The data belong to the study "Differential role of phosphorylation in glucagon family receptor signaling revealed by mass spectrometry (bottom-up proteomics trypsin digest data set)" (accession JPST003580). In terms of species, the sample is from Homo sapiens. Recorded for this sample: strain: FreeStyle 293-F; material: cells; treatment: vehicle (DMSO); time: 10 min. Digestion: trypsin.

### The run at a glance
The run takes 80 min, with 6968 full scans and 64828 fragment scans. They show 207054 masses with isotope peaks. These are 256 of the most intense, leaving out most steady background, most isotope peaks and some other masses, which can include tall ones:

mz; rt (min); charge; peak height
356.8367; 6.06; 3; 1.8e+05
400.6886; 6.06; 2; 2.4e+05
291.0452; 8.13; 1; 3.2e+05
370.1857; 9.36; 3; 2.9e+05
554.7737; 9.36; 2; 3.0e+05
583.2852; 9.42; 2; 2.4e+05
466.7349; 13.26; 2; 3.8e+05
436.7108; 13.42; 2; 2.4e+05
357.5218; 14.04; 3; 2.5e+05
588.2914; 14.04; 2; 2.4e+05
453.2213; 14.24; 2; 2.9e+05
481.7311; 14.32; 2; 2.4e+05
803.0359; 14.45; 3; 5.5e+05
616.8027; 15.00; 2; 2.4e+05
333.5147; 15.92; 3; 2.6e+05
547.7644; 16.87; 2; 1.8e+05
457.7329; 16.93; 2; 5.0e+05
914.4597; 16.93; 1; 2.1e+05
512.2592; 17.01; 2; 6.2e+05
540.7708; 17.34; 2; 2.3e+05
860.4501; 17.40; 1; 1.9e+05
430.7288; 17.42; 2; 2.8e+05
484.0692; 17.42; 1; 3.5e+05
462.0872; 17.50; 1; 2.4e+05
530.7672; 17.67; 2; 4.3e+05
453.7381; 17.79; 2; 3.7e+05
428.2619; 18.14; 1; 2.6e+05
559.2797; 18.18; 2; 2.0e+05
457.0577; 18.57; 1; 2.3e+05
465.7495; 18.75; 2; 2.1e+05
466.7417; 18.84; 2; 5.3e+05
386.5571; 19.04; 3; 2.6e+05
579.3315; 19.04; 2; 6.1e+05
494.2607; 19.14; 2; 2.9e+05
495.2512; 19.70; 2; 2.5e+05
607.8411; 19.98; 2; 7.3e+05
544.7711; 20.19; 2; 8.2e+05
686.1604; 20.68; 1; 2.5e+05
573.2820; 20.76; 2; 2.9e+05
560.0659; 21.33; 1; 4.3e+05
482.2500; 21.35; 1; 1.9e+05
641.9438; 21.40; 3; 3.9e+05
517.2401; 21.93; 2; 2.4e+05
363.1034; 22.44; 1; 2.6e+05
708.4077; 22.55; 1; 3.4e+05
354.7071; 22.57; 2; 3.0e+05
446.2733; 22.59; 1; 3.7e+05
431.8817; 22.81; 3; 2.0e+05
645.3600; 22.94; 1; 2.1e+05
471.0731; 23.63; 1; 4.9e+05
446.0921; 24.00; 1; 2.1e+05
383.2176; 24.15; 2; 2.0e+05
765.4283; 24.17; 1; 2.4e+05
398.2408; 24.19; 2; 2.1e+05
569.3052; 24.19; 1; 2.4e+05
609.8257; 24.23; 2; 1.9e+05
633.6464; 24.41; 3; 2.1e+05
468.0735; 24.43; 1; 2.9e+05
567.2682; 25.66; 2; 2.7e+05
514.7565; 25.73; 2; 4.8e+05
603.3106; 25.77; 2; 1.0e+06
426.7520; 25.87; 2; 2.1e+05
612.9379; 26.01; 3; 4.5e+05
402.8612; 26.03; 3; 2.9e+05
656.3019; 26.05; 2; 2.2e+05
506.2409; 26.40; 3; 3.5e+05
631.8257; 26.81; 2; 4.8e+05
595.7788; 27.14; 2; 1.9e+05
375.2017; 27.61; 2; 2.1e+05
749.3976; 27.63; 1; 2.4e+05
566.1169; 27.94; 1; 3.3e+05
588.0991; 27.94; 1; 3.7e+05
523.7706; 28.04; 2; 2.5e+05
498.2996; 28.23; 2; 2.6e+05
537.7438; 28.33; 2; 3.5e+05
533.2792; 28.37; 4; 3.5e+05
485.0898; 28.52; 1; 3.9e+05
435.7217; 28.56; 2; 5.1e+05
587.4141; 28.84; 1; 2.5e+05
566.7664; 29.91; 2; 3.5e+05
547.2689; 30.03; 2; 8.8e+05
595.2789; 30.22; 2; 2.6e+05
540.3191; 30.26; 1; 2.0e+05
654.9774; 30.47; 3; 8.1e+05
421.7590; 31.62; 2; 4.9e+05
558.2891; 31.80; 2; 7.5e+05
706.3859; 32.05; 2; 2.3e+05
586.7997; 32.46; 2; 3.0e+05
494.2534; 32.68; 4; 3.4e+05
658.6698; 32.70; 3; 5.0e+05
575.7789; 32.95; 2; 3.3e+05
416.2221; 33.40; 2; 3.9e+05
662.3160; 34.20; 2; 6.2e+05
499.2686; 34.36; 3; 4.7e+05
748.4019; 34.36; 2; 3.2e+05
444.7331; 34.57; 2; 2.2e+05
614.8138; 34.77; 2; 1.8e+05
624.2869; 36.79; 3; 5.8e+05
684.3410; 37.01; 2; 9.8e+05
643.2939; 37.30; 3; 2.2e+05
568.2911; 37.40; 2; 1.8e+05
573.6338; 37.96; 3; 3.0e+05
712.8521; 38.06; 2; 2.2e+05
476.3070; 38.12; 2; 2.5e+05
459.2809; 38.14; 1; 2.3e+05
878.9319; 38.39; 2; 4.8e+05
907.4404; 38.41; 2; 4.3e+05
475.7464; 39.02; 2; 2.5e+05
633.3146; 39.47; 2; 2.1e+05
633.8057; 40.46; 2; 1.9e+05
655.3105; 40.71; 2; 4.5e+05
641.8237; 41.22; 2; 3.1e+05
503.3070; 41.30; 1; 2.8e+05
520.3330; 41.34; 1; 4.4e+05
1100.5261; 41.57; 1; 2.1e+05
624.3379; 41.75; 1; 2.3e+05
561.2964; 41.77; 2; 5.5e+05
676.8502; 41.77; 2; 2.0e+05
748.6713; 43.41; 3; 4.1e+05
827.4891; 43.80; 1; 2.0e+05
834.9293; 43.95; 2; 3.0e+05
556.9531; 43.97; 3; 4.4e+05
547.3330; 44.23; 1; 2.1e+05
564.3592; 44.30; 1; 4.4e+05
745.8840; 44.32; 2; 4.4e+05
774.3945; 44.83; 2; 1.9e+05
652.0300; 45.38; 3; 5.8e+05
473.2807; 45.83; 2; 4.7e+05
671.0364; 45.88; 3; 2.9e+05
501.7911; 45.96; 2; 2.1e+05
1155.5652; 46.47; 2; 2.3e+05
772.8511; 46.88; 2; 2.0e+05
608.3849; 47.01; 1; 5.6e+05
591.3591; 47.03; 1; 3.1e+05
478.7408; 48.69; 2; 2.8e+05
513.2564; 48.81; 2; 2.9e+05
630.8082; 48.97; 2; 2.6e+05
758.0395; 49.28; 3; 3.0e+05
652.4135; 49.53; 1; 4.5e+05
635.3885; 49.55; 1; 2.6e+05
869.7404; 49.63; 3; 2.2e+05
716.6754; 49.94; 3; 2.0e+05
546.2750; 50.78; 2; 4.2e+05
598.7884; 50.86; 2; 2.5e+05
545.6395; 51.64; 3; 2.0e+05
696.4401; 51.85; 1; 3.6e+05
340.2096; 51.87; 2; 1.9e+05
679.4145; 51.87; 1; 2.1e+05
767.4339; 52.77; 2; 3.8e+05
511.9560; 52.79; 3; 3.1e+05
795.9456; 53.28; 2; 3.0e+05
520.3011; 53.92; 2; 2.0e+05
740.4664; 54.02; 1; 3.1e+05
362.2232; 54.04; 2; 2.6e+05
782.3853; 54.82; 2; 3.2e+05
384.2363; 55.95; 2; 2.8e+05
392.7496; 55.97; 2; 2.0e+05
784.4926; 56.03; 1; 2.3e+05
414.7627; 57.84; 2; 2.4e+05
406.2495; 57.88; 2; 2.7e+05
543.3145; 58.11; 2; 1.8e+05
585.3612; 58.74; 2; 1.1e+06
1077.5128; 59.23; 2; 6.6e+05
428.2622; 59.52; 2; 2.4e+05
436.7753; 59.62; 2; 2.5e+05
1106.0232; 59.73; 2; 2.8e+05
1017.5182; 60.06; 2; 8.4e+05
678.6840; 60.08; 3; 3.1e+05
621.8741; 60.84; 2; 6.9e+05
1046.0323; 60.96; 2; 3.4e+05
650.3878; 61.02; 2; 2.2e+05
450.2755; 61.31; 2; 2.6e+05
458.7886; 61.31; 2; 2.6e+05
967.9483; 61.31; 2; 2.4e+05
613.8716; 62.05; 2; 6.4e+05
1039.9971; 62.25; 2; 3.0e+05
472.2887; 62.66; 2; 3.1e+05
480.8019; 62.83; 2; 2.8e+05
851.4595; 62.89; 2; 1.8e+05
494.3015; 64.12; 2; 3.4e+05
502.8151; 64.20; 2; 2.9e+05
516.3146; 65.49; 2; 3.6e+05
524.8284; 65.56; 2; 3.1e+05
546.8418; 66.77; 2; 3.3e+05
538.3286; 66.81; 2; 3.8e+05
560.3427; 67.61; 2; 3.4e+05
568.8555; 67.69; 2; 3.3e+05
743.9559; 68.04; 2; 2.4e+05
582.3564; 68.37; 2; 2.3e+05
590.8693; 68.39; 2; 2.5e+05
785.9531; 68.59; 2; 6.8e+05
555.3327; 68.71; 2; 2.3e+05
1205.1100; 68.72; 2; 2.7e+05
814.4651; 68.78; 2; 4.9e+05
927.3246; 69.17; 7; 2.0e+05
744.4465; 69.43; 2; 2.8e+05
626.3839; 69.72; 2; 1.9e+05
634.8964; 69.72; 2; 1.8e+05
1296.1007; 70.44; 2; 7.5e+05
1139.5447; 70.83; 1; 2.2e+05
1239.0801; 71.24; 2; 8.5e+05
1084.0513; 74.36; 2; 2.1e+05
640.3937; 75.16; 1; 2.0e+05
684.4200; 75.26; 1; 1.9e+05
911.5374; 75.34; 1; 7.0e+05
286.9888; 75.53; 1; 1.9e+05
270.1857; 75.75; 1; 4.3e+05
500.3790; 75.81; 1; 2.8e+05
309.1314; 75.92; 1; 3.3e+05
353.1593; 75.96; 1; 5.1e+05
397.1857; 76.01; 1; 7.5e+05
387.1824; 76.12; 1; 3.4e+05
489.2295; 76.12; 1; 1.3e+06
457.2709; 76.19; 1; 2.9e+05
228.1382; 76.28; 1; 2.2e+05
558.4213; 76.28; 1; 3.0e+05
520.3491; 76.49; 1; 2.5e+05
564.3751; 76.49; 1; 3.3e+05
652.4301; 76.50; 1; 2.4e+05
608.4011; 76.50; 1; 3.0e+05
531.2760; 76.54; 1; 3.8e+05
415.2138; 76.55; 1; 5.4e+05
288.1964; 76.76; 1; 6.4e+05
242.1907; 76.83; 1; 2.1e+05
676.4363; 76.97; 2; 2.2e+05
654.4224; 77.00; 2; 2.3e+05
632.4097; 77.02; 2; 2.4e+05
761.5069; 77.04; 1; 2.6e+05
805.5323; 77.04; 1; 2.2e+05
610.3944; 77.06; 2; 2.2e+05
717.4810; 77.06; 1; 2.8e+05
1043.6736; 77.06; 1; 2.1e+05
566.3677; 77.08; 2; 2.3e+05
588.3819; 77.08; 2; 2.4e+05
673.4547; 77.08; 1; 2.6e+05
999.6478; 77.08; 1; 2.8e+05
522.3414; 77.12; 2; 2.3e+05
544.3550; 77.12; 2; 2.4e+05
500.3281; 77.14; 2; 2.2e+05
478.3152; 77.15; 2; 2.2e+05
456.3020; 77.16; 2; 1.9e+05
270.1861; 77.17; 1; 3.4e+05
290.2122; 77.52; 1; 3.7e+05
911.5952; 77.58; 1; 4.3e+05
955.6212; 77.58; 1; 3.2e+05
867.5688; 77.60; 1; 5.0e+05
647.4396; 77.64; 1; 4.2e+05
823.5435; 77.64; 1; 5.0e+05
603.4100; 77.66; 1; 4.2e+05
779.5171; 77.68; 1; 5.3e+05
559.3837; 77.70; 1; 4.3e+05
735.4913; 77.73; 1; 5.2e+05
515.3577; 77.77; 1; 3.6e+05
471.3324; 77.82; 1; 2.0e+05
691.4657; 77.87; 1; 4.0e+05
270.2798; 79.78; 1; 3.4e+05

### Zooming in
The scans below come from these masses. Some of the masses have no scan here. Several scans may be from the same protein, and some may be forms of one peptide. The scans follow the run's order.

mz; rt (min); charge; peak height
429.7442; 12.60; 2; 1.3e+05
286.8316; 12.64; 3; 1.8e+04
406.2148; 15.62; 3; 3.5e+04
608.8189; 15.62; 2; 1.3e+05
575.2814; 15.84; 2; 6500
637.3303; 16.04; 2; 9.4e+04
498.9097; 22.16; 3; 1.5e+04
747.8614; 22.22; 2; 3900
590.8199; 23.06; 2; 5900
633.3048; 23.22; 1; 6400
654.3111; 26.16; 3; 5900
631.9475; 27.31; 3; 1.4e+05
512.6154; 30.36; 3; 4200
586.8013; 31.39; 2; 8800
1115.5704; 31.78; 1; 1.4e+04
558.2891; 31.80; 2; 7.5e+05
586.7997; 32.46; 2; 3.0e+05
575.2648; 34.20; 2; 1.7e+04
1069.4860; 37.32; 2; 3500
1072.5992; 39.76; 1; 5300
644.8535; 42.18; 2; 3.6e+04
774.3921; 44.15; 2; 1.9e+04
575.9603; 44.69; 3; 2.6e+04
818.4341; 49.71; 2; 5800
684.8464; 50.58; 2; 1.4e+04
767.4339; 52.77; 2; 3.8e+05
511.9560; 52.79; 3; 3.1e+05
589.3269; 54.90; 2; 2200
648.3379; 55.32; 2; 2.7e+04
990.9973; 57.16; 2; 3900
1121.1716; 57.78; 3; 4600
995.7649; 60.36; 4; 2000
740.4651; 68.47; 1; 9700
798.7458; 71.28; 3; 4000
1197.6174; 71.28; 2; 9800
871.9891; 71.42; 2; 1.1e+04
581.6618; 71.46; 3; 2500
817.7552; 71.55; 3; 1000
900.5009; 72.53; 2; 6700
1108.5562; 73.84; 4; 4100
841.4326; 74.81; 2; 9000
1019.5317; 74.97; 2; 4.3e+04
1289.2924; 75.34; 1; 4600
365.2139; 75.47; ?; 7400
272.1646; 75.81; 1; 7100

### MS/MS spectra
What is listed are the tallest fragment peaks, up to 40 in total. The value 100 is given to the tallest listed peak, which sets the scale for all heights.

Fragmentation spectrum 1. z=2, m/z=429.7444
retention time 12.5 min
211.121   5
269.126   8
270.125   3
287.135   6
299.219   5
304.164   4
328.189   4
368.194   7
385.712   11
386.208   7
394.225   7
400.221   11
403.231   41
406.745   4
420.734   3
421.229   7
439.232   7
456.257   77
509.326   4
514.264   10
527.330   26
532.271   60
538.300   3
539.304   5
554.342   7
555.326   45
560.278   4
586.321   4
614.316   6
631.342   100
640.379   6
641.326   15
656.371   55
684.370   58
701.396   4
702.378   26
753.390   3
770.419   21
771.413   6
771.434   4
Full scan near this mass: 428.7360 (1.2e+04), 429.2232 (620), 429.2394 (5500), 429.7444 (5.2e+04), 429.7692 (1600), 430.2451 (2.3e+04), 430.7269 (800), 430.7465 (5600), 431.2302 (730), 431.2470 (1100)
Peptide: ARVEVER
Confidence: 99%
Close rivals: none
From: Vimentin (VIM, P08670)
Matched peaks:
631.342 → y5
456.257 → b4
532.271 → y4
684.370 → b6
656.371 → a6
555.326 → b5
403.231 → y3
527.330 → a5
770.419 → y6-NH3
385.712 → y6-NH3^2+
514.264 → y4-H2O
421.229 → p-NH3^2+
386.208 → y3-NH3
394.225 → y6^2+
439.232 → b4-NH3
614.316 → y5-NH3
287.135 → y2-NH3
299.219 → a3
211.121 → b2-NH3
328.189 → VEV internal
304.164 → y2
420.734 → p-H2O^2+
538.300 → b5-NH3

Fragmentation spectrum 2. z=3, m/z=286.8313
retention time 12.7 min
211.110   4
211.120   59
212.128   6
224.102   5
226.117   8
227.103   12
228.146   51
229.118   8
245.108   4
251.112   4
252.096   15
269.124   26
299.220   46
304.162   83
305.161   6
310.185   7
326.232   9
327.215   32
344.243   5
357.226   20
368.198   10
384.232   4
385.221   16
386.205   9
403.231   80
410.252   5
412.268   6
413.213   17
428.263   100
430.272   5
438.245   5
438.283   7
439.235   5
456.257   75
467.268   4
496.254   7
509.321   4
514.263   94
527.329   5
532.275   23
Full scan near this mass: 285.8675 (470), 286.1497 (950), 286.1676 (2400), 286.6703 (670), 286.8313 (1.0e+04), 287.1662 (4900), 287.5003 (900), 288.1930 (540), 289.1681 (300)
Same neutral mass as scan 1, at another charge and at about the same time. Recurring here: that scan's b4, y2, y3 and y4.
Peptide: ARVEVER
Confidence: 98%
Close rivals: none
From: Vimentin (VIM, P08670)
Matched peaks:
428.263 → a4
514.263 → y4-H2O
304.162 → y2
403.231 → y3
456.257 → b4
211.120 → b2-NH3
228.146 → b2
299.220 → a3
327.215 → b3
532.275 → y4
385.221 → y3-H2O
386.205 → y3-NH3
229.118 → VE internal
310.185 → b3-NH3
438.245 → b4-H2O
439.235 → b4-NH3
211.110 → VE-H2O internal

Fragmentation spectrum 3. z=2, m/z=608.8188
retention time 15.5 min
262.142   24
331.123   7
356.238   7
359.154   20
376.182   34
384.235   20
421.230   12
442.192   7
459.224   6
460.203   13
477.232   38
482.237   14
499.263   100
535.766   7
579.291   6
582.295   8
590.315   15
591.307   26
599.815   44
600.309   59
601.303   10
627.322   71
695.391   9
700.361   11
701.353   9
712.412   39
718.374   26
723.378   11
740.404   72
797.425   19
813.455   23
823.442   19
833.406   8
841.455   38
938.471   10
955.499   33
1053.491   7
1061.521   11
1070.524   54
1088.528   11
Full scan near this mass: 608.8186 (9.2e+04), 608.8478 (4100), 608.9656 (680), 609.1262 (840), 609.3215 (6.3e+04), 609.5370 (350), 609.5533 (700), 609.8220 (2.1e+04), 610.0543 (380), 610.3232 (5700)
Peptide: RQVDQLTNDK
Confidence: 99%
Close rivals: none
From: Vimentin (VIM, P08670)
Matched peaks:
499.263 → b4
740.404 → b6
627.322 → b5
600.309 → p-NH3^2+
1070.524 → b9
599.815 → p-H2O^2+
712.412 → a6
841.455 → b7
477.232 → y4
376.182 → y3
955.499 → b8
718.374 → y6
262.142 → y2
813.455 → a7
359.154 → y3-NH3
384.235 → b3
823.442 → b7-H2O
590.315 → y5
482.237 → b4-NH3
460.203 → y4-NH3
421.230 → b7^2+
700.361 → y6-H2O
723.378 → b6-NH3
938.471 → b8-NH3
701.353 → y6-NH3
833.406 → y7
356.238 → a3
1053.491 → b9-NH3
535.766 → b9^2+
331.123 → TND internal
459.224 → y4-H2O

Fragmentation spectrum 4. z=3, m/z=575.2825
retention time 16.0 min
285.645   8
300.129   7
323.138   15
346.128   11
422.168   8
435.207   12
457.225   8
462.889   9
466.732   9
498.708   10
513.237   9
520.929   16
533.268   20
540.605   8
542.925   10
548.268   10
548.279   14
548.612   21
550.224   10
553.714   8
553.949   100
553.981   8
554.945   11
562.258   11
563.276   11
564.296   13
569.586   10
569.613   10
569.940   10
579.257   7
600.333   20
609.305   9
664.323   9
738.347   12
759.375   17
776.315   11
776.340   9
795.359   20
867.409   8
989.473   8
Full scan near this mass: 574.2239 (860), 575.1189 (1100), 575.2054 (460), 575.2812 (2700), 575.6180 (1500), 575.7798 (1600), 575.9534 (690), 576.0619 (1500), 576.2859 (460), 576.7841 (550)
Peptide: [Carbamidomethyl]-RM[Oxidation]FGGPGTASRPSSSR
Confidence: 30%
Close rivals: none
From: Vimentin (VIM, P08670), if the peptide is right
Matched peaks:
553.949 → p-CH4SO^3+
533.268 → y5
759.375 → y7-NH3
569.613 → p-NH3^3+
776.340 → b7

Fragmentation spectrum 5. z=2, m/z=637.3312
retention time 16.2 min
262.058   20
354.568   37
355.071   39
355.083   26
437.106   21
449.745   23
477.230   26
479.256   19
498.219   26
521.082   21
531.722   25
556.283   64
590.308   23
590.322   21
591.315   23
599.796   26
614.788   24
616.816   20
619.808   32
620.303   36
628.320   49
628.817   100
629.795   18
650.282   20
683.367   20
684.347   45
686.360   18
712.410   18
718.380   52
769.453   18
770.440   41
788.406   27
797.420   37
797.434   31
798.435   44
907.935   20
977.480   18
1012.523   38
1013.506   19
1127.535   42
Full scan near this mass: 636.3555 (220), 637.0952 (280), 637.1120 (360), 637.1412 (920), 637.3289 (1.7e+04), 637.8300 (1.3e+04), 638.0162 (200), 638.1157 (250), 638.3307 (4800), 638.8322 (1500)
Relative to scan 3, this peptide measures about 57.02 Da heavier. Shared peaks include that scan's y4, y5 and y6. Moved by the same mass, divided by the ion's charge: that scan's b4 to 556.283, b5 to 684.347, b6 to 797.420, b7^2+ to 449.745, b8 to 1012.523.
Peptide: [Carbamidomethyl]-RQVDQLTNDK
Confidence: 55%
Close rivals: RQVD[Carbamidomethyl]QLTNDK (confidence 5%)
Localization is not certain.
From: Vimentin (VIM, P08670), if the peptide is right
Matched peaks (first sequence):
628.817 → p-NH3^2+
556.283 → b4
718.380 → y6
628.320 → p-H2O^2+
684.347 → b5
1127.535 → b9
1012.523 → b8
797.420 → b6
477.230 → y4
449.745 → b7^2+
590.308 → y5

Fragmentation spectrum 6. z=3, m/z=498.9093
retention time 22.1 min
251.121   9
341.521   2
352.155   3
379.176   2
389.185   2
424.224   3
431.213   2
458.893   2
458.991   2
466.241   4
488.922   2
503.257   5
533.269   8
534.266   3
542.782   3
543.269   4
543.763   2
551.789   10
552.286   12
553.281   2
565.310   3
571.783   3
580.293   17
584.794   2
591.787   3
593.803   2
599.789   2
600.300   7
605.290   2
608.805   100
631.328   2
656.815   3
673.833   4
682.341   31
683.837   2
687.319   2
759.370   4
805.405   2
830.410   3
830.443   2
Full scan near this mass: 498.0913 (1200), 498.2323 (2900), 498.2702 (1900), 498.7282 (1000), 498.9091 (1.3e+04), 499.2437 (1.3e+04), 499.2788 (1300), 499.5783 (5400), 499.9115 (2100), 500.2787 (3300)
Peptide: MFGGPGTASRPSSSR
Confidence: 99%
Close rivals: none
From: Vimentin (VIM, P08670)
Matched peaks:
608.805 → y13^2+
682.341 → y14^2+
580.293 → y12^2+
552.286 → y11^2+ M+1
551.789 → y11^2+
251.121 → a2
533.269 → y5
503.257 → y10^2+
673.833 → y14-NH3^2+
759.370 → y7-NH3
543.269 → y11-NH3^2+
424.224 → y8^2+
571.783 → y12-NH3^2+
830.410 → y8-NH3
542.782 → y11-H2O^2+

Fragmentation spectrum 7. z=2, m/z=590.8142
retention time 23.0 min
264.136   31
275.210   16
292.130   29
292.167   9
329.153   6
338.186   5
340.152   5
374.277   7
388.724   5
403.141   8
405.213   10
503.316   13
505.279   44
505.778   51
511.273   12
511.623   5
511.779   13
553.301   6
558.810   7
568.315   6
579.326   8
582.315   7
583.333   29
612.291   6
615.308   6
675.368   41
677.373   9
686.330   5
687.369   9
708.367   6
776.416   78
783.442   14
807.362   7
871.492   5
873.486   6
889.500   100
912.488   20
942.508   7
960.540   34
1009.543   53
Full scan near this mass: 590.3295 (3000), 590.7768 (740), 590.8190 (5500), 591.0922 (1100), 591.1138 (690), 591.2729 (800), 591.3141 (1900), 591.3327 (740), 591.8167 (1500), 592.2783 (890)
Peptide: [Carbamidomethyl]-YALTGDEVKK
Confidence: 85%
Close rivals: none
From: Small ribosomal subunit protein eS4, X isoform (RPS4X, P62701) (or a close relative)
Matched peaks:
889.500 → y8
776.416 → y7
675.368 → y6
960.540 → y9
264.136 → a2
292.130 → b2
275.210 → y2
503.316 → y4
405.213 → b3
374.277 → y3
807.362 → b7
338.186 → y6^2+
871.492 → y8-H2O

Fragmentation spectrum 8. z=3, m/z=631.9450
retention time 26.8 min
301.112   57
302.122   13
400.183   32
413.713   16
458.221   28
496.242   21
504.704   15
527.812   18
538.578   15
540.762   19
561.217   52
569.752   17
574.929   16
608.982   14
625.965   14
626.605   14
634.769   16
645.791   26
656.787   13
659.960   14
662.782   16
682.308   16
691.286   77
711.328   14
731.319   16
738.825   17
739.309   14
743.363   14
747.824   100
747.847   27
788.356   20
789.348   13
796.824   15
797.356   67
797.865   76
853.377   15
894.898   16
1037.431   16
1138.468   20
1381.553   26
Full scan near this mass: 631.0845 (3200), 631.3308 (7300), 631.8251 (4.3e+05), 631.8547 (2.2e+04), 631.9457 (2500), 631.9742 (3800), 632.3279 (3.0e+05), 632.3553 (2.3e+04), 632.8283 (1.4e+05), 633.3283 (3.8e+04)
Peptide: DGQVINETSQHHDDLE[Carbamidomethyl]
Confidence: 10%
Close rivals: DGQVINETSQHHDD[Carbamidomethyl]LE (confidence 10%); DGQVINETSQH[Carbamidomethyl]HDDLE (confidence 10%); DGQVINETSQHH[Carbamidomethyl]DDLE (confidence 10%)
Localization is not certain.
From: Vimentin (VIM, P08670), if the peptide is right
Matched peaks (first sequence):
747.824 → y12^2+
691.286 → y11^2+
797.356 → y13^2+
301.112 → b3
400.183 → b4
458.221 → INET internal
1381.553 → y11
496.242 → b5-NH3
1138.468 → y9
788.356 → y13-H2O^2+
569.752 → y9^2+
738.825 → y12-H2O^2+
1037.431 → y8
731.319 → b13^2+
739.309 → y12-NH3^2+

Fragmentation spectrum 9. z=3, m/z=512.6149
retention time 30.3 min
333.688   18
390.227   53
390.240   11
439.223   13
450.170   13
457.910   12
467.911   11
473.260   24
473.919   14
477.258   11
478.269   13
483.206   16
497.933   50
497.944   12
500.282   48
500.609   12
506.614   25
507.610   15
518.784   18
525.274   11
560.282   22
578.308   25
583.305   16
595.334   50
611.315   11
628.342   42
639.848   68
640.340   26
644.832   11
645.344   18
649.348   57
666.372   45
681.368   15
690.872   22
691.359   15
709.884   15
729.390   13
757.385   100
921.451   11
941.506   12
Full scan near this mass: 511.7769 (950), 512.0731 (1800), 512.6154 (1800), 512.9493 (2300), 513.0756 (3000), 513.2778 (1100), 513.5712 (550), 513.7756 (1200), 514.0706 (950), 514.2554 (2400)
Peptide: TRLEQEIATYRR
Confidence: 99%
Close rivals: none
From: Keratin, type I cytoskeletal 14 (KRT14, P02533) (or a close relative), a common contaminant
Matched peaks:
757.385 → b6
639.848 → y10^2+
649.348 → y5-NH3
390.227 → y6^2+
595.334 → y4
500.282 → b4
666.372 → y5
628.342 → b5
578.308 → y4-NH3
506.614 → p-H2O^3+
333.688 → y5^2+
518.784 → y8^2+
583.305 → y9^2+
681.368 → b11^2+
729.390 → a6
941.506 → b8
477.258 → y3-NH3
611.315 → b5-NH3

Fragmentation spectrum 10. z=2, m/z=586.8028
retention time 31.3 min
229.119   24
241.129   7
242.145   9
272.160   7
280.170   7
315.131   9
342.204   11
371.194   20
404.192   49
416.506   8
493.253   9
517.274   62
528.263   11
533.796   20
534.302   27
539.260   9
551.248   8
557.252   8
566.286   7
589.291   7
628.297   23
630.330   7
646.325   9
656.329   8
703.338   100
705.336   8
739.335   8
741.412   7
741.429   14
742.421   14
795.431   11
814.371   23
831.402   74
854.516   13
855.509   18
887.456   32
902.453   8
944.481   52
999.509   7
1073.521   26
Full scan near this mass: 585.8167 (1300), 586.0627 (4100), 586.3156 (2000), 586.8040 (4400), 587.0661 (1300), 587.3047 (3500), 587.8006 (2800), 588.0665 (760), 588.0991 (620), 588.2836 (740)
Peptide: VELQE[Carbamidomethyl]LNDR
Confidence: 75%
Close rivals: none
From: Vimentin (VIM, P08670) (or a close relative), if the peptide is right
Matched peaks:
703.338 → y5
831.402 → y6
517.274 → y4
944.481 → y7
404.192 → y3
1073.521 → y8
229.119 → b2
814.371 → y6-NH3
371.194 → ELQ internal
528.263 → y8-H2O^2+
342.204 → b3
315.131 → QE[Carbamidomethyl] internal
656.329 → b5

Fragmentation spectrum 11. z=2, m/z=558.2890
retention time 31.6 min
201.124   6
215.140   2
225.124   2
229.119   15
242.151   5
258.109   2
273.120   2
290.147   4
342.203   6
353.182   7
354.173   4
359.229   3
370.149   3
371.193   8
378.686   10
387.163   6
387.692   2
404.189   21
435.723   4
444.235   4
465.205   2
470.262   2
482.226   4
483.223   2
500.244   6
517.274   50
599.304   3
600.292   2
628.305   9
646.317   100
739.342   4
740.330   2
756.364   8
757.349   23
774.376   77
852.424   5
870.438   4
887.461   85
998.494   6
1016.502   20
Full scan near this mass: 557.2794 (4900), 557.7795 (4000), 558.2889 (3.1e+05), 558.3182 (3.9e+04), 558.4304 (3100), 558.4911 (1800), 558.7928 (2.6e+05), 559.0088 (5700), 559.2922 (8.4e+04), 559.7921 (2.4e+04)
Peptide: VELQELNDR
Confidence: 99%
Close rivals: none
From: Vimentin (VIM, P08670) (or a close relative)
Matched peaks:
646.317 → y5
887.461 → y7
774.376 → y6
517.274 → y4
757.349 → y6-NH3
404.189 → y3
1016.502 → y8
229.119 → b2
378.686 → y6-H2O^2+
628.305 → y5-H2O
756.364 → y6-H2O
371.193 → ELQ internal
353.182 → ELQ-H2O internal
998.494 → y8-H2O
201.124 → a2
387.163 → y3-NH3
342.203 → b3
500.244 → y4-NH3
242.151 → LQ internal
444.235 → y7^2+
870.438 → y7-NH3
290.147 → y2
435.723 → y7-NH3^2+
599.304 → b5
470.262 → b4
258.109 → QE internal
387.692 → y6^2+
273.120 → y2-NH3

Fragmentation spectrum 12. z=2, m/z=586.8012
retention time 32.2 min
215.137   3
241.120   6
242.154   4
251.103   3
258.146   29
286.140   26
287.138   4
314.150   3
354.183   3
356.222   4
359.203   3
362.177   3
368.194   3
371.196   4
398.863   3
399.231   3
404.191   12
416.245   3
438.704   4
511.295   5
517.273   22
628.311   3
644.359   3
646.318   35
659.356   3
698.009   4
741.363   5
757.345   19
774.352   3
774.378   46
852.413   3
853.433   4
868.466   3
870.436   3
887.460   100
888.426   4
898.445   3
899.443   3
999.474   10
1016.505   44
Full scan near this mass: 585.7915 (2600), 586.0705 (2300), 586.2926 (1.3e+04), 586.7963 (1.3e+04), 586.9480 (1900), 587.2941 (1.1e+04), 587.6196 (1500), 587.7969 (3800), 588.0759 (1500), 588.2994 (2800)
Compared with scan 11, the neutral mass is about 57.02 Da heavier. Recurring here: that scan's y3, y4, y5, y6, y7 and y8. Moved by the same mass: scan 11's b2 to 286.140.
Peptide: [Carbamidomethyl]-VELQELNDR
Confidence: 80%
Close rivals: none
From: Vimentin (VIM, P08670) (or a close relative), if the peptide is right
Matched peaks:
887.460 → y7
774.378 → y6
1016.505 → y8
646.318 → y5
258.146 → a2
286.140 → b2
517.273 → y4
757.345 → y6-NH3
404.191 → y3
999.474 → y8-NH3
371.196 → ELQ internal
628.311 → y5-H2O
870.436 → y7-NH3

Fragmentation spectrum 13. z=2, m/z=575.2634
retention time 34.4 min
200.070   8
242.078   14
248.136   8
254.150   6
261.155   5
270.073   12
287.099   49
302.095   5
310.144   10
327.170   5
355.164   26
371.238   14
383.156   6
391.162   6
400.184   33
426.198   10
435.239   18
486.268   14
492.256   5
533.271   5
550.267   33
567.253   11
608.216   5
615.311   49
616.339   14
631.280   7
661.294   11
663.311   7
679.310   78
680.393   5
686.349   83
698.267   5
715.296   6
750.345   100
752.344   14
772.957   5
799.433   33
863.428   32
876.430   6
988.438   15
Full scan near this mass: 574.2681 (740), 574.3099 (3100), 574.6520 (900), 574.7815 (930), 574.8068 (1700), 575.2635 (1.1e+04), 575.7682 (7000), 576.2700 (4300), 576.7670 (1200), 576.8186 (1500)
Peptide: [Carbamidomethyl]-DNLAEDIM[Oxidation]R
Confidence: 50%
Close rivals: D[Carbamidomethyl]NLAEDIM[Oxidation]R (confidence 15%)
Localization is not certain.
From: Vimentin (VIM, P08670), if the peptide is right
Matched peaks (first sequence):
750.345 → y6
686.349 → y6-CH4SO
679.310 → y5
615.311 → y5-CH4SO
287.099 → b2
400.184 → b3
550.267 → y4
799.433 → y7-CH4SO
863.428 → y7
435.239 → y3
486.268 → y4-CH4SO
270.073 → b2-NH3
661.294 → y5-H2O
383.156 → b3-NH3
715.296 → b6
698.267 → b6-NH3

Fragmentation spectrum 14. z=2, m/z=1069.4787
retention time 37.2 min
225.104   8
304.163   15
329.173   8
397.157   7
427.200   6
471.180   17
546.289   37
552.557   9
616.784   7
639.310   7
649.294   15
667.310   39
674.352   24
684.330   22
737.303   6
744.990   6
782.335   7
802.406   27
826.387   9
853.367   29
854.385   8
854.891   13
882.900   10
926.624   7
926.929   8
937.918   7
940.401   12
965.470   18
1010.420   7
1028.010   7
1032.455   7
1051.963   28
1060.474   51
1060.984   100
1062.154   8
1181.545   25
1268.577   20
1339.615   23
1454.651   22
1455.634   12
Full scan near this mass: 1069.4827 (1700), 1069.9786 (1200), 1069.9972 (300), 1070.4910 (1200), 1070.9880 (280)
Peptide: no peptide assigned

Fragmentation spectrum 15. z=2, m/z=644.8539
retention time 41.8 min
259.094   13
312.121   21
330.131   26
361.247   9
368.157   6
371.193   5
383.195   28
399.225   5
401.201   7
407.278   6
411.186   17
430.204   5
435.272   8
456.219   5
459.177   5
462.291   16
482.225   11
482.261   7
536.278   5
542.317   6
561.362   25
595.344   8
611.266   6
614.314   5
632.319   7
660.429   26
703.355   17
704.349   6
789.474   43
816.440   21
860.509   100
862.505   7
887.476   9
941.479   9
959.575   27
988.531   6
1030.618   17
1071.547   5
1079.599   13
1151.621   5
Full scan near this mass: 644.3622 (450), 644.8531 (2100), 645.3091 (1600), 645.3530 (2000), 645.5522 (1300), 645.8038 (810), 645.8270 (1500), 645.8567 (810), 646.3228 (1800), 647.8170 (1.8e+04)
Peptide: EEAVAEVVTITK
Confidence: 99%
Close rivals: none
From: Neurofilament medium polypeptide (NEFM, P07197)
Matched peaks:
860.509 → y8
789.474 → y7
959.575 → y9
660.429 → y6
330.131 → b3
561.362 → y5
312.121 → b3-H2O
411.186 → b4-H2O
1030.618 → y10
462.291 → y4
259.094 → b2
482.225 → b5-H2O
361.247 → y3
611.266 → b6-H2O
399.225 → VAEV internal
371.193 → EAVA internal

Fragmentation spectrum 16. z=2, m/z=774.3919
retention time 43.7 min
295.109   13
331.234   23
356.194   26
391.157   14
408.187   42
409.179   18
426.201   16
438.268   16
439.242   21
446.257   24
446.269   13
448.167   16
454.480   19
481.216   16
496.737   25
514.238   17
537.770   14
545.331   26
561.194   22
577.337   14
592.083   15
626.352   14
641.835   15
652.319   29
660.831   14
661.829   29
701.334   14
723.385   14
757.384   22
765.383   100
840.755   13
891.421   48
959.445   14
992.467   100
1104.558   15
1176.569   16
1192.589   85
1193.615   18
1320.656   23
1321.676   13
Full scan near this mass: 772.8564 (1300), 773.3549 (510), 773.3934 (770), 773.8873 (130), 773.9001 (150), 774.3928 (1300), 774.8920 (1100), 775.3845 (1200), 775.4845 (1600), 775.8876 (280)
Peptide: QVQSLTC[Carbamidomethyl]E[Carbamidomethyl]VDALK
Confidence: 90%
Close rivals: none
From: Vimentin (VIM, P08670)
Matched peaks:
765.383 → p-H2O^2+
992.467 → y8
1192.589 → y10
891.421 → y7
652.319 → y11-NH3^2+
545.331 → y5
356.194 → b3
496.737 → y8^2+
446.257 → y4
331.234 → y3
1320.656 → y11
561.194 → C[Carbamidomethyl]E[Carbamidomethyl]VD internal
426.201 → b4-NH3
660.831 → y11^2+

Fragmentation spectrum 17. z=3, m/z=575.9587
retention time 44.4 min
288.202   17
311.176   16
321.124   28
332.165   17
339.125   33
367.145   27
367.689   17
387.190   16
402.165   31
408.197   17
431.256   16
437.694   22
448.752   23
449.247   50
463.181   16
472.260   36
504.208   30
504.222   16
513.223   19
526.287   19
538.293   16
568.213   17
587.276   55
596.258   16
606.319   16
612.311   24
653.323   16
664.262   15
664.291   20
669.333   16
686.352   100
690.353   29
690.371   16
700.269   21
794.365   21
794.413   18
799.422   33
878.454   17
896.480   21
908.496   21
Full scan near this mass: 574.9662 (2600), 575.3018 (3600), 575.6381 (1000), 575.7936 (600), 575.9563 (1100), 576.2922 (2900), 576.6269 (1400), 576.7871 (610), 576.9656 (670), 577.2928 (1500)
Peptide: [Carbamidomethyl]-ETNLDSLPLVDTHSK
Confidence: 70%
Close rivals: none
From: Vimentin (VIM, P08670), if the peptide is right
Matched peaks:
686.352 → y6
587.276 → y5
472.260 → y4
799.422 → y7
402.165 → b3
448.752 → y8^2+
896.480 → y8
700.269 → b6-NH3
526.287 → PLVDT internal
606.319 → y11^2+
669.333 → y6-NH3

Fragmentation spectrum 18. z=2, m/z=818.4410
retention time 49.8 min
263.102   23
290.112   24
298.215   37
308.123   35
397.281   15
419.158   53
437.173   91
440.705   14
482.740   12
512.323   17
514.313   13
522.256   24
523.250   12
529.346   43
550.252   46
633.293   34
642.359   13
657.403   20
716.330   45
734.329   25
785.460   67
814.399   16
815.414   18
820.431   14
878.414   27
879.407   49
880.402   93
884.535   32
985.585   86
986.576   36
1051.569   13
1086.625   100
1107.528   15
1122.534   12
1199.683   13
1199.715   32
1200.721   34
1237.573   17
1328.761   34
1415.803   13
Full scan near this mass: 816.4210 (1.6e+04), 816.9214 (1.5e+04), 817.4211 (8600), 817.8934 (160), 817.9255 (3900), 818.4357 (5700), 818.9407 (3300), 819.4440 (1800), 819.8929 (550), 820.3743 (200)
Peptide: [Carbamidomethyl]-YSELTTVQQQLIR
Confidence: 90%
Close rivals: none
From: Exportin-T (XPOT, O43592)
Matched peaks:
1086.625 → y9
437.173 → b3
985.585 → y8
785.460 → y6
419.158 → b3-H2O
550.252 → b4
529.346 → y4
308.123 → b2
1328.761 → y11
633.293 → b5-H2O
1200.721 → y10 M+1
884.535 → y7
1199.715 → y10
734.329 → b6-H2O
522.256 → a4
290.112 → b2-H2O
657.403 → y5
512.323 → y4-NH3
1107.528 → b9
1415.803 → y12

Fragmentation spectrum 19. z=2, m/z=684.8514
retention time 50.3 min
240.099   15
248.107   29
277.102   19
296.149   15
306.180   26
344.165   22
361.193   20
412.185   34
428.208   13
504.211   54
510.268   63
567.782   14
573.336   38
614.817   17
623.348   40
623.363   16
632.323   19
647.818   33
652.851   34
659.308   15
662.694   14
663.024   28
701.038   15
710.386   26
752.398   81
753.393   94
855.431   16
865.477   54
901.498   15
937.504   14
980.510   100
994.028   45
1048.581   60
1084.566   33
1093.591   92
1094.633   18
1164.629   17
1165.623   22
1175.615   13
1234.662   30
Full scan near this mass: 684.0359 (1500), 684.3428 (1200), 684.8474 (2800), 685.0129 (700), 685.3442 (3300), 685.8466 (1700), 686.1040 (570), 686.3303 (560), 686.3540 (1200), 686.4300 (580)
Peptide: [Carbamidomethyl]-M[Oxidation]ALDIEIATYR
Confidence: 90%
Close rivals: none
From: Vimentin (VIM, P08670) (or a close relative)
Matched peaks:
980.510 → y8
1093.591 → y9
752.398 → y6
510.268 → y4
865.477 → y7
504.211 → b4
623.348 → y5
652.851 → p-CH4SO^2+
248.107 → a2
1165.623 → y10 M+1
361.193 → a3
1164.629 → y10

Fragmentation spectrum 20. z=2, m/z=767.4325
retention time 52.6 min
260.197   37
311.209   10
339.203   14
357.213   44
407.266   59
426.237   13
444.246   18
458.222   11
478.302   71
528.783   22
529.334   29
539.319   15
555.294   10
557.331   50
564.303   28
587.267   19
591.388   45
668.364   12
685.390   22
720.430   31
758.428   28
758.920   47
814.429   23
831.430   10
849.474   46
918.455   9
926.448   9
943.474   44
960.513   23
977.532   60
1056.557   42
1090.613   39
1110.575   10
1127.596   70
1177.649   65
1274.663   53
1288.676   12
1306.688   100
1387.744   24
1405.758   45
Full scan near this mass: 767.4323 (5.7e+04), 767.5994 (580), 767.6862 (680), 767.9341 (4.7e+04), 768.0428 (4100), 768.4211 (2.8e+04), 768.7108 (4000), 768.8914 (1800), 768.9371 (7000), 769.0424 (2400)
Peptide: KVESLQEEIAFLK
Confidence: 99%
Close rivals: none
From: Vimentin (VIM, P08670)
Matched peaks:
1306.688 → y11
478.302 → y4
1127.596 → b10
1177.649 → y10
977.532 → y8
407.266 → y3
1274.663 → b11
557.331 → b5
758.920 → p-NH3^2+
849.474 → y7
591.388 → y5
1405.758 → y12
357.213 → b3
943.474 → b8
1056.557 → b9
1090.613 → y9
260.197 → y2
720.430 → y6
529.334 → a5
564.303 → b10^2+
758.428 → p-H2O^2+
1387.744 → b12
960.513 → y8-NH3
814.429 → b7
528.783 → b9^2+
685.390 → b6
444.246 → b4
539.319 → b5-H2O
339.203 → b3-H2O
426.237 → b4-H2O
1288.676 → y11-H2O
668.364 → b6-NH3
458.222 → ESLQ internal
555.294 → b10-H2O^2+
1110.575 → b10-NH3
926.448 → b8-NH3

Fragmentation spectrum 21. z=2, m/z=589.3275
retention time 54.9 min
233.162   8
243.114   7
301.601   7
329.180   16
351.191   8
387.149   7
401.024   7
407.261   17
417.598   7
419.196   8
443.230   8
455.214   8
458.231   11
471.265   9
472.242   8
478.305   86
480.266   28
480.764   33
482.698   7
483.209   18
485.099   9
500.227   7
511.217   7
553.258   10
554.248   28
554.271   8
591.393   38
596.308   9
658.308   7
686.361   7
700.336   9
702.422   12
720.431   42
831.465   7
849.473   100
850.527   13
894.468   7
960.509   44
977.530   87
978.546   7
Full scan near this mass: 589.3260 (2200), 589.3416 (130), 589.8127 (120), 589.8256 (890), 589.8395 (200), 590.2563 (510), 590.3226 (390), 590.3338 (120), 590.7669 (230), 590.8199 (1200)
Against scan 20, the neutral mass is about 356.21 Da lighter. Recurring here: scan 20's y3, y4, y5, y6, y7 and y8. Moved by the same mass: scan 20's b6 to 329.180 (b3 here).
Peptide: SLQEEIAFLK
Confidence: 99%
Close rivals: none
From: Vimentin (VIM, P08670)
Matched peaks:
849.473 → y7
977.530 → y8
478.305 → y4
960.509 → y8-NH3
720.431 → y6
591.393 → y5
480.764 → y8-NH3^2+
480.266 → y8-H2O^2+
407.261 → y3
329.180 → b3
702.422 → y6-H2O
458.231 → b4
387.149 → QEE internal
831.465 → y7-H2O

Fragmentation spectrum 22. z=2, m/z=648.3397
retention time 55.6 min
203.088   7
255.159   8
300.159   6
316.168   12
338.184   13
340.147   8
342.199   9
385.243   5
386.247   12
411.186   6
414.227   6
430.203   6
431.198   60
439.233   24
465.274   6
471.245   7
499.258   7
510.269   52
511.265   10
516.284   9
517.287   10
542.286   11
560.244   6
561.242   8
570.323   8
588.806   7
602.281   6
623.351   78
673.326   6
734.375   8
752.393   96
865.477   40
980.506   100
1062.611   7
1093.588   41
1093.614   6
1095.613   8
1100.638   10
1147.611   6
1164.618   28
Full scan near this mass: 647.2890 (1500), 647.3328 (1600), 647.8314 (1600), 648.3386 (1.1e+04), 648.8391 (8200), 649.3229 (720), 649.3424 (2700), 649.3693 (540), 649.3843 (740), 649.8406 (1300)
Relative to scan 19, the neutral mass is about 73.02 Da lighter. Recurring here: scan 19's y4, y5, y6, y7, y8, y9 and y10. Moved by the same mass: that scan's b4 to 431.198.
Peptide: MALDIEIATYR
Confidence: 99%
Close rivals: none
From: Vimentin (VIM, P08670) (or a close relative)
Matched peaks:
980.506 → y8
752.393 → y6
623.351 → y5
431.198 → b4
510.269 → y4
1093.588 → y9
865.477 → y7
1164.618 → y10
439.233 → y3
338.184 → y2
316.168 → b3
734.375 → y6-H2O
471.245 → LDIE internal
203.088 → b2
673.326 → b6
1147.611 → y10-NH3

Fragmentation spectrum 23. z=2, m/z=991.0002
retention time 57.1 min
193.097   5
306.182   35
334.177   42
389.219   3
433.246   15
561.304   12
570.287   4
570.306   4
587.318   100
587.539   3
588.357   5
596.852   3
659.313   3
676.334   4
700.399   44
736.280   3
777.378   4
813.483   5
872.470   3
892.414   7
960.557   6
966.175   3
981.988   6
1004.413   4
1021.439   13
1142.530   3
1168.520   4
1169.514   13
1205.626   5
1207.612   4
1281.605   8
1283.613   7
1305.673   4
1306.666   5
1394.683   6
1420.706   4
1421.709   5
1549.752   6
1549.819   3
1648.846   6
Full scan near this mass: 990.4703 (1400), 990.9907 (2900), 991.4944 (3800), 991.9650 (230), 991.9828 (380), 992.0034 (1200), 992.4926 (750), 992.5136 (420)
Peptide: [Carbamidomethyl]-YLVQDTDEFILPTGANK
Confidence: 75%
Close rivals: none
From: Mitochondrial import inner membrane translocase subunit Tim23B (TIMM23B, Q5SRD1) (or a close relative), if the peptide is right
Matched peaks:
587.318 → y6
700.399 → y7
334.177 → b2
306.182 → a2
433.246 → b3
1021.439 → b8
561.304 → b4
1281.605 → b10
892.414 → b7
1394.683 → b11
960.557 → y9
981.988 → p-H2O^2+
1306.666 → y12 M+1
813.483 → y8
193.097 → a1
1421.709 → y13 M+1
1420.706 → y13
777.378 → b6
1168.520 → b9
570.287 → y6-NH3
1305.673 → y12
1004.413 → b8-NH3
676.334 → b5
389.219 → y4
659.313 → b5-NH3

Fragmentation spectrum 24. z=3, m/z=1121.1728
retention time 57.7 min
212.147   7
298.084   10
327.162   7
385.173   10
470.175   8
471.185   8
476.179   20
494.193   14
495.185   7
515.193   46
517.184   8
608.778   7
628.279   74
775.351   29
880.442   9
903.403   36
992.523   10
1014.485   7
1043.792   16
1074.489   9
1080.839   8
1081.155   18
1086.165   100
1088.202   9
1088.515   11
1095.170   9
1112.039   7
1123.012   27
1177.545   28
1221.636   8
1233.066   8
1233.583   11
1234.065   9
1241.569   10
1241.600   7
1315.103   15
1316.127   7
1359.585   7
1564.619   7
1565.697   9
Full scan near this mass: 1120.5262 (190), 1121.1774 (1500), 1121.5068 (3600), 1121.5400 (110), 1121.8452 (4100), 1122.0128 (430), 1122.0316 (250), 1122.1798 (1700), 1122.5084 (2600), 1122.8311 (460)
Peptide: [Carbamidomethyl]-C[Carbamidomethyl]PEALFQPC[Carbamidomethyl]FLGMESC[Carbamidomethyl]GIHETTFNSIMK
Confidence: 40%
Close rivals: none
From: POTE ankyrin domain family member E (POTEE, Q6S8J3) (or a close relative), if the peptide is right
Matched peaks:
628.279 → b5
515.193 → b4
903.403 → b7
775.351 → b6

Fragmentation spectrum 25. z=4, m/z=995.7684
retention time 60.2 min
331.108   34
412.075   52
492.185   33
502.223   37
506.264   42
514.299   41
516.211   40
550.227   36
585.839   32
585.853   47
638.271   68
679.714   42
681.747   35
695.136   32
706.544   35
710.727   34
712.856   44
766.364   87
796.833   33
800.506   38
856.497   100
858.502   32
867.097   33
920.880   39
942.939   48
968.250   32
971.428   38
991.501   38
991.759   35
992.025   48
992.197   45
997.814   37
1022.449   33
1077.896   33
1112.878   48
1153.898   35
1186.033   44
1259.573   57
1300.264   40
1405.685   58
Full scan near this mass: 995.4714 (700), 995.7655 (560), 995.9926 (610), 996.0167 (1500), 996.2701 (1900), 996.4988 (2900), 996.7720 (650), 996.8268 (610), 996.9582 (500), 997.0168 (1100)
Peptide: none found

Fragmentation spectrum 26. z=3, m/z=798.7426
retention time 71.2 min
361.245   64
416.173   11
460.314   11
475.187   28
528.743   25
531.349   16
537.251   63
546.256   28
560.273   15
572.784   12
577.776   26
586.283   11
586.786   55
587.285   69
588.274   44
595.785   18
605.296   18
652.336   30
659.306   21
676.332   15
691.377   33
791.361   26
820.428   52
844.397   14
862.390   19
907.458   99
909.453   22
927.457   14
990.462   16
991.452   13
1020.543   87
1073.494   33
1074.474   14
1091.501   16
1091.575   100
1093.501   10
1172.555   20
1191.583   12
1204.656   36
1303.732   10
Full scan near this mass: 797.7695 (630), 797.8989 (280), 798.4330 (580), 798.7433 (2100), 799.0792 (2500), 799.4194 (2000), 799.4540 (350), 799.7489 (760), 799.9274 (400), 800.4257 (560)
Peptide: QTFDLADAQTVLALSEC[Carbamidomethyl]AVTLK
Confidence: 99%
Close rivals: none
From: Exportin-T (XPOT, O43592)
Matched peaks:
1091.575 → y10
907.458 → y8
1020.543 → y9
587.285 → b5-H2O
361.245 → y3
820.428 → y7
588.274 → b5-NH3
1204.656 → y11
1073.494 → b10-H2O
691.377 → y6
475.187 → b4-NH3
791.361 → b7
659.306 → b6-NH3
1172.555 → b11-H2O
862.390 → b8
605.296 → b5
531.349 → y5
1091.501 → b10
990.462 → b9
676.332 → b6
844.397 → b8-H2O
1074.474 → b10-NH3
460.314 → y4
1303.732 → y12

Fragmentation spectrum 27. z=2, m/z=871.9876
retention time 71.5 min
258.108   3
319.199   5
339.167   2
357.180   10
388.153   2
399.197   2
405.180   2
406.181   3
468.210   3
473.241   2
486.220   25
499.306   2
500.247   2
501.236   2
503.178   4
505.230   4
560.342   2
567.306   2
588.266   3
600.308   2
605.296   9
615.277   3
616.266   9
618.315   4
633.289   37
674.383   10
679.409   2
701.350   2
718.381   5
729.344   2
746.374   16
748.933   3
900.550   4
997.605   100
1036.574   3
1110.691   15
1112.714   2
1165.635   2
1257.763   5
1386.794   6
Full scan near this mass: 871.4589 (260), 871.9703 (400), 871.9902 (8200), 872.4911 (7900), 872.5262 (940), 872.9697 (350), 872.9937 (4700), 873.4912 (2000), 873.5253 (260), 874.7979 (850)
Peptide: DLQEFIPLINQITAK
Confidence: 99%
Close rivals: none
From: Exportin-T (XPOT, O43592)
Matched peaks:
997.605 → y9
633.289 → b5
486.220 → b4
746.374 → b6
1110.691 → y10
674.383 → y6
357.180 → b3
616.266 → b5-NH3
605.296 → a5
1386.794 → y12
1257.763 → y11
319.199 → y3
718.381 → a6
900.550 → y8
468.210 → b4-H2O
748.933 → y13-H2O^2+
258.108 → QE internal
615.277 → b5-H2O
560.342 → y5
339.167 → b3-H2O
1165.635 → b10-H2O
499.306 → y9^2+
729.344 → b6-NH3
405.180 → QEF internal

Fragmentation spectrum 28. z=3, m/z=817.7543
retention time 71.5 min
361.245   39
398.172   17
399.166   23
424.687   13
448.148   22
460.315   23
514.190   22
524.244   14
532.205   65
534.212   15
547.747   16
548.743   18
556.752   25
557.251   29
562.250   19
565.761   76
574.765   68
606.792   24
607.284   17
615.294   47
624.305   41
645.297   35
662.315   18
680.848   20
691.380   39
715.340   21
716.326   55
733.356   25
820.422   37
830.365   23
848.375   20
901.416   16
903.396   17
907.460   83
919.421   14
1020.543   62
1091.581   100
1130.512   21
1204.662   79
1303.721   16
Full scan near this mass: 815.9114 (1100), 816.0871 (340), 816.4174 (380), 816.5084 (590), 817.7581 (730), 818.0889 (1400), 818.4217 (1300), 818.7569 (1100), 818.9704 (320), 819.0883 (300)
Peptide: QTFD[Carbamidomethyl]LADAQTVLALSEC[Carbamidomethyl]AVTLK
Confidence: 25%
Close rivals: [Carbamidomethyl]-QTFDLADAQTVLALSEC[Carbamidomethyl]AVTLK (confidence 5%)
Localization is not certain.
From: Exportin-T (XPOT, O43592), if the peptide is right
Matched peaks (first sequence):
1091.581 → y10
907.460 → y8
1204.662 → y11
532.205 → b4-NH3
1020.543 → y9
716.326 → b6-NH3
691.380 → y6
361.245 → y3
820.422 → y7
645.297 → b5-NH3
733.356 → b6
460.315 → y4
830.365 → b7-H2O
448.148 → SEC[Carbamidomethyl]A internal
715.340 → b6-H2O
1130.512 → b10-H2O
848.375 → b7
662.315 → b5
901.416 → b8-H2O
1303.721 → y12
919.421 → b8

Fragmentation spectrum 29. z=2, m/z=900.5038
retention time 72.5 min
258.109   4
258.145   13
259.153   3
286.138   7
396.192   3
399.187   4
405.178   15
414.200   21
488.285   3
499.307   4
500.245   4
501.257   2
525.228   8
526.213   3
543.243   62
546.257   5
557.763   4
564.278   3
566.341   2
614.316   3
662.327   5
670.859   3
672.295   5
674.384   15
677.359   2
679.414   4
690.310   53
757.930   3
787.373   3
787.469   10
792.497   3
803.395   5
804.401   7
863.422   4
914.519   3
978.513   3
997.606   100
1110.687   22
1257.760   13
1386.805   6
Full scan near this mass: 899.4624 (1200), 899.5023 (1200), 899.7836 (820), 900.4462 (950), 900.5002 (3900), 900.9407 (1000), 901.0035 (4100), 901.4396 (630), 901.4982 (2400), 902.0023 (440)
Relative to scan 27, this peptide measures about 57.03 Da heavier. Recurring here: that scan's y6, y9, y9^2+, y10, y11 and y12. Moved by the same mass: that scan's b4 to 543.243, b5 to 690.310, b6 to 803.395.
Peptide: [Carbamidomethyl]-DLQEFIPLINQITAK
Confidence: 70%
Close rivals: none
From: Exportin-T (XPOT, O43592), if the peptide is right
Matched peaks:
997.606 → y9
543.243 → b4
690.310 → b5
1110.687 → y10
414.200 → b3
405.178 → QEF internal
674.384 → y6
1257.760 → y11
258.145 → a2
787.469 → y7
525.228 → b4-H2O
286.138 → b2
1386.805 → y12
672.295 → b5-H2O
803.395 → b6
258.109 → QE internal
679.414 → PLINQI internal
499.307 → y9^2+
526.213 → b4-NH3
757.930 → y13^2+
396.192 → b3-H2O

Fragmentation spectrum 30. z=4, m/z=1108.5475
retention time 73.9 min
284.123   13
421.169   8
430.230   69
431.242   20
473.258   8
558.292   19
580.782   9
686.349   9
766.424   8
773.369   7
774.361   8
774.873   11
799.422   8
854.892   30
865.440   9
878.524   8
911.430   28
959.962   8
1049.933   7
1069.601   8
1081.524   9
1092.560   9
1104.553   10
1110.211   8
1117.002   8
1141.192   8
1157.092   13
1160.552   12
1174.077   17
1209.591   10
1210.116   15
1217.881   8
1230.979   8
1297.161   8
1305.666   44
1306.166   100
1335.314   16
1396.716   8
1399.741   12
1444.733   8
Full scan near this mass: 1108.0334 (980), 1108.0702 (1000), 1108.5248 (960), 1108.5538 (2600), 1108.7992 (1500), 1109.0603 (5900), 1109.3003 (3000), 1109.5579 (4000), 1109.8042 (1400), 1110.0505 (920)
Peptide: none found

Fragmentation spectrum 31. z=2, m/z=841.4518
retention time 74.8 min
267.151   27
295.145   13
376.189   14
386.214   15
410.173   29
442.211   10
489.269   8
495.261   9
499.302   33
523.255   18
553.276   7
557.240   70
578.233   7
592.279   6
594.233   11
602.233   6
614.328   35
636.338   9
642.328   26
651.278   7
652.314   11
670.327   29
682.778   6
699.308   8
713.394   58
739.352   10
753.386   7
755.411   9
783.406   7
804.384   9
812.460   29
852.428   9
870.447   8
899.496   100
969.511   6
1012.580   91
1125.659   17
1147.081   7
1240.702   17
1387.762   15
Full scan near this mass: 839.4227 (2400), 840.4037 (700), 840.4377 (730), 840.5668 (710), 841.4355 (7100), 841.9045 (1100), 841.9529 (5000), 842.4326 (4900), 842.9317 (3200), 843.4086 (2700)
Peptide: FFFDILSVVDLNPR
Confidence: 99%
Close rivals: none
From: Exportin-T (XPOT, O43592)
Matched peaks:
899.496 → y8
1012.580 → y9
557.240 → b4
713.394 → y6
614.328 → y5
499.302 → y4
812.460 → y7
410.173 → FFD internal
670.327 → b5
267.151 → a2
642.328 → a5
523.255 → FFDI internal
1240.702 → y11
1125.659 → y10
386.214 → y3
1387.762 → y12
376.189 → FDI internal
295.145 → b2
652.314 → b5-H2O
442.211 → b3
755.411 → a6
852.428 → b7-H2O
870.447 → b7
489.269 → FDIL internal
783.406 → b6
969.511 → b8

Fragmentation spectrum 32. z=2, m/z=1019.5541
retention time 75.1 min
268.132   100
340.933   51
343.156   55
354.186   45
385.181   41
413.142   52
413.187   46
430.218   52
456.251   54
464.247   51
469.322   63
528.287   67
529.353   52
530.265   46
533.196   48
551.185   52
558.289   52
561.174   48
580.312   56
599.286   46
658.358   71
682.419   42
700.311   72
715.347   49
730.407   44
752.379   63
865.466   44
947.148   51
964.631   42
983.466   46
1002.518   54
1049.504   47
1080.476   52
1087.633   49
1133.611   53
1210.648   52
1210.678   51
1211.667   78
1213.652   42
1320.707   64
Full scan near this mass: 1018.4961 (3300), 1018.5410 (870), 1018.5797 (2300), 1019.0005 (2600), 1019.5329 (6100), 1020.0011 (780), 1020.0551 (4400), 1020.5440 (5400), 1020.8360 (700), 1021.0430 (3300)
Peptide: [Carbamidomethyl]-VC[Carbamidomethyl]LDVAIVFVIYDEVVK
Confidence: 40%
Close rivals: none
From: Tricarboxylate transport protein, mitochondrial (SLC25A1, P53007), if the peptide is right
Matched peaks:
752.379 → y6
430.218 → b3
1210.678 → y10
715.347 → b6
865.466 → y7

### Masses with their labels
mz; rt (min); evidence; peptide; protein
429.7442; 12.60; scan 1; ARVEVER; VIM
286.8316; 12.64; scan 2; ARVEVER; VIM
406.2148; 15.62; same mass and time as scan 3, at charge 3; RQVDQLTNDK; VIM
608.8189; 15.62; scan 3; RQVDQLTNDK; VIM
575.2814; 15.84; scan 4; [Carbamidomethyl]-RM[Oxidation]FGGPGTASRPSSSR (only a guess); VIM, if the peptide is right
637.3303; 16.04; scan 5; [Carbamidomethyl]-RQVDQLTNDK (uncertain); VIM, if the peptide is right
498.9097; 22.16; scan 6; MFGGPGTASRPSSSR; VIM
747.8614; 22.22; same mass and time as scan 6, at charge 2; MFGGPGTASRPSSSR; VIM
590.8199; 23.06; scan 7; [Carbamidomethyl]-YALTGDEVKK; RPS4X (or a close relative)
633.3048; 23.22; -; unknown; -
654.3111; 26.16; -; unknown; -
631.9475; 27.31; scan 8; DGQVINETSQHHDDLE[Carbamidomethyl] (only a guess); VIM, if the peptide is right
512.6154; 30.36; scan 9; TRLEQEIATYRR; KRT14 (or a close relative), a contaminant
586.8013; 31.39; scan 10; VELQE[Carbamidomethyl]LNDR (uncertain); VIM (or a close relative), if the peptide is right
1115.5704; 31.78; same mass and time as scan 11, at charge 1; VELQELNDR; VIM (or a close relative)
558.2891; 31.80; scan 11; VELQELNDR; VIM (or a close relative)
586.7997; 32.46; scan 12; [Carbamidomethyl]-VELQELNDR (uncertain); VIM (or a close relative), if the peptide is right
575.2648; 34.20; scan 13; [Carbamidomethyl]-DNLAEDIM[Oxidation]R (uncertain); VIM, if the peptide is right
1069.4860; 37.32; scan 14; unknown; -
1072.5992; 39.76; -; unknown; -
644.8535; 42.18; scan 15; EEAVAEVVTITK; NEFM
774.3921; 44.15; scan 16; QVQSLTC[Carbamidomethyl]E[Carbamidomethyl]VDALK; VIM
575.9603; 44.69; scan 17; [Carbamidomethyl]-ETNLDSLPLVDTHSK (uncertain); VIM, if the peptide is right
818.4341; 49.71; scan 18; [Carbamidomethyl]-YSELTTVQQQLIR; XPOT
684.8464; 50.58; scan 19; [Carbamidomethyl]-M[Oxidation]ALDIEIATYR; VIM (or a close relative)
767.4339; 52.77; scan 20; KVESLQEEIAFLK; VIM
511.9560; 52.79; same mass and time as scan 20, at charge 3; KVESLQEEIAFLK; VIM
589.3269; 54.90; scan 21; SLQEEIAFLK; VIM
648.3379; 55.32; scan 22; MALDIEIATYR; VIM (or a close relative)
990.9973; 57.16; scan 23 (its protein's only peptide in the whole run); [Carbamidomethyl]-YLVQDTDEFILPTGANK (uncertain); TIMM23B (or a close relative), if the peptide is right (rests on one peptide)
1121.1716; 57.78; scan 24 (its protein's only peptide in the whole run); [Carbamidomethyl]-C[Carbamidomethyl]PEALFQPC[Carbamidomethyl]FLGMESC[Carbamidomethyl]GIHETTFNSIMK (only a guess); POTEE (or a close relative), if the peptide is right (rests on one peptide)
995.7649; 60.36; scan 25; unknown; -
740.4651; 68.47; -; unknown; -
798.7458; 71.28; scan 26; QTFDLADAQTVLALSEC[Carbamidomethyl]AVTLK; XPOT
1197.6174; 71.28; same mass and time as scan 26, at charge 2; QTFDLADAQTVLALSEC[Carbamidomethyl]AVTLK; XPOT
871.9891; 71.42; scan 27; DLQEFIPLINQITAK; XPOT
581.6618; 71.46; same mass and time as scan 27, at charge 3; DLQEFIPLINQITAK; XPOT
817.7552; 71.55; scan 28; QTFD[Carbamidomethyl]LADAQTVLALSEC[Carbamidomethyl]AVTLK (only a guess); XPOT, if the peptide is right
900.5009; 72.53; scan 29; [Carbamidomethyl]-DLQEFIPLINQITAK (uncertain); XPOT, if the peptide is right
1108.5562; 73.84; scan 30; unknown; -
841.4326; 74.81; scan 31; FFFDILSVVDLNPR; XPOT
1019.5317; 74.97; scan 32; [Carbamidomethyl]-VC[Carbamidomethyl]LDVAIVFVIYDEVVK (only a guess); SLC25A1, if the peptide is right
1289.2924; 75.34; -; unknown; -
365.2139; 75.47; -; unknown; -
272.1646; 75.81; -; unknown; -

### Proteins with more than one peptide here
- Scans 1, 2, 3, 6, 11, 16, 19, 20, 21 and 22: 8 peptides of Vimentin (VIM, P08670). These scans cover residues 14-28, 105-113, 159-175, 223-235, 322-334 and 391-401 of its 466 residues. 2 of the peptides could also come from a close relative. Scans 4, 5, 8, 10, 12, 13 and 17 may belong here too.
- Scans 18, 26, 27 and 31: 4 peptides of Exportin-T (XPOT, O43592). These scans cover residues 68-80, 124-137, 738-752 and 884-905 of its 962 residues. Scans 28 and 29 may belong here too.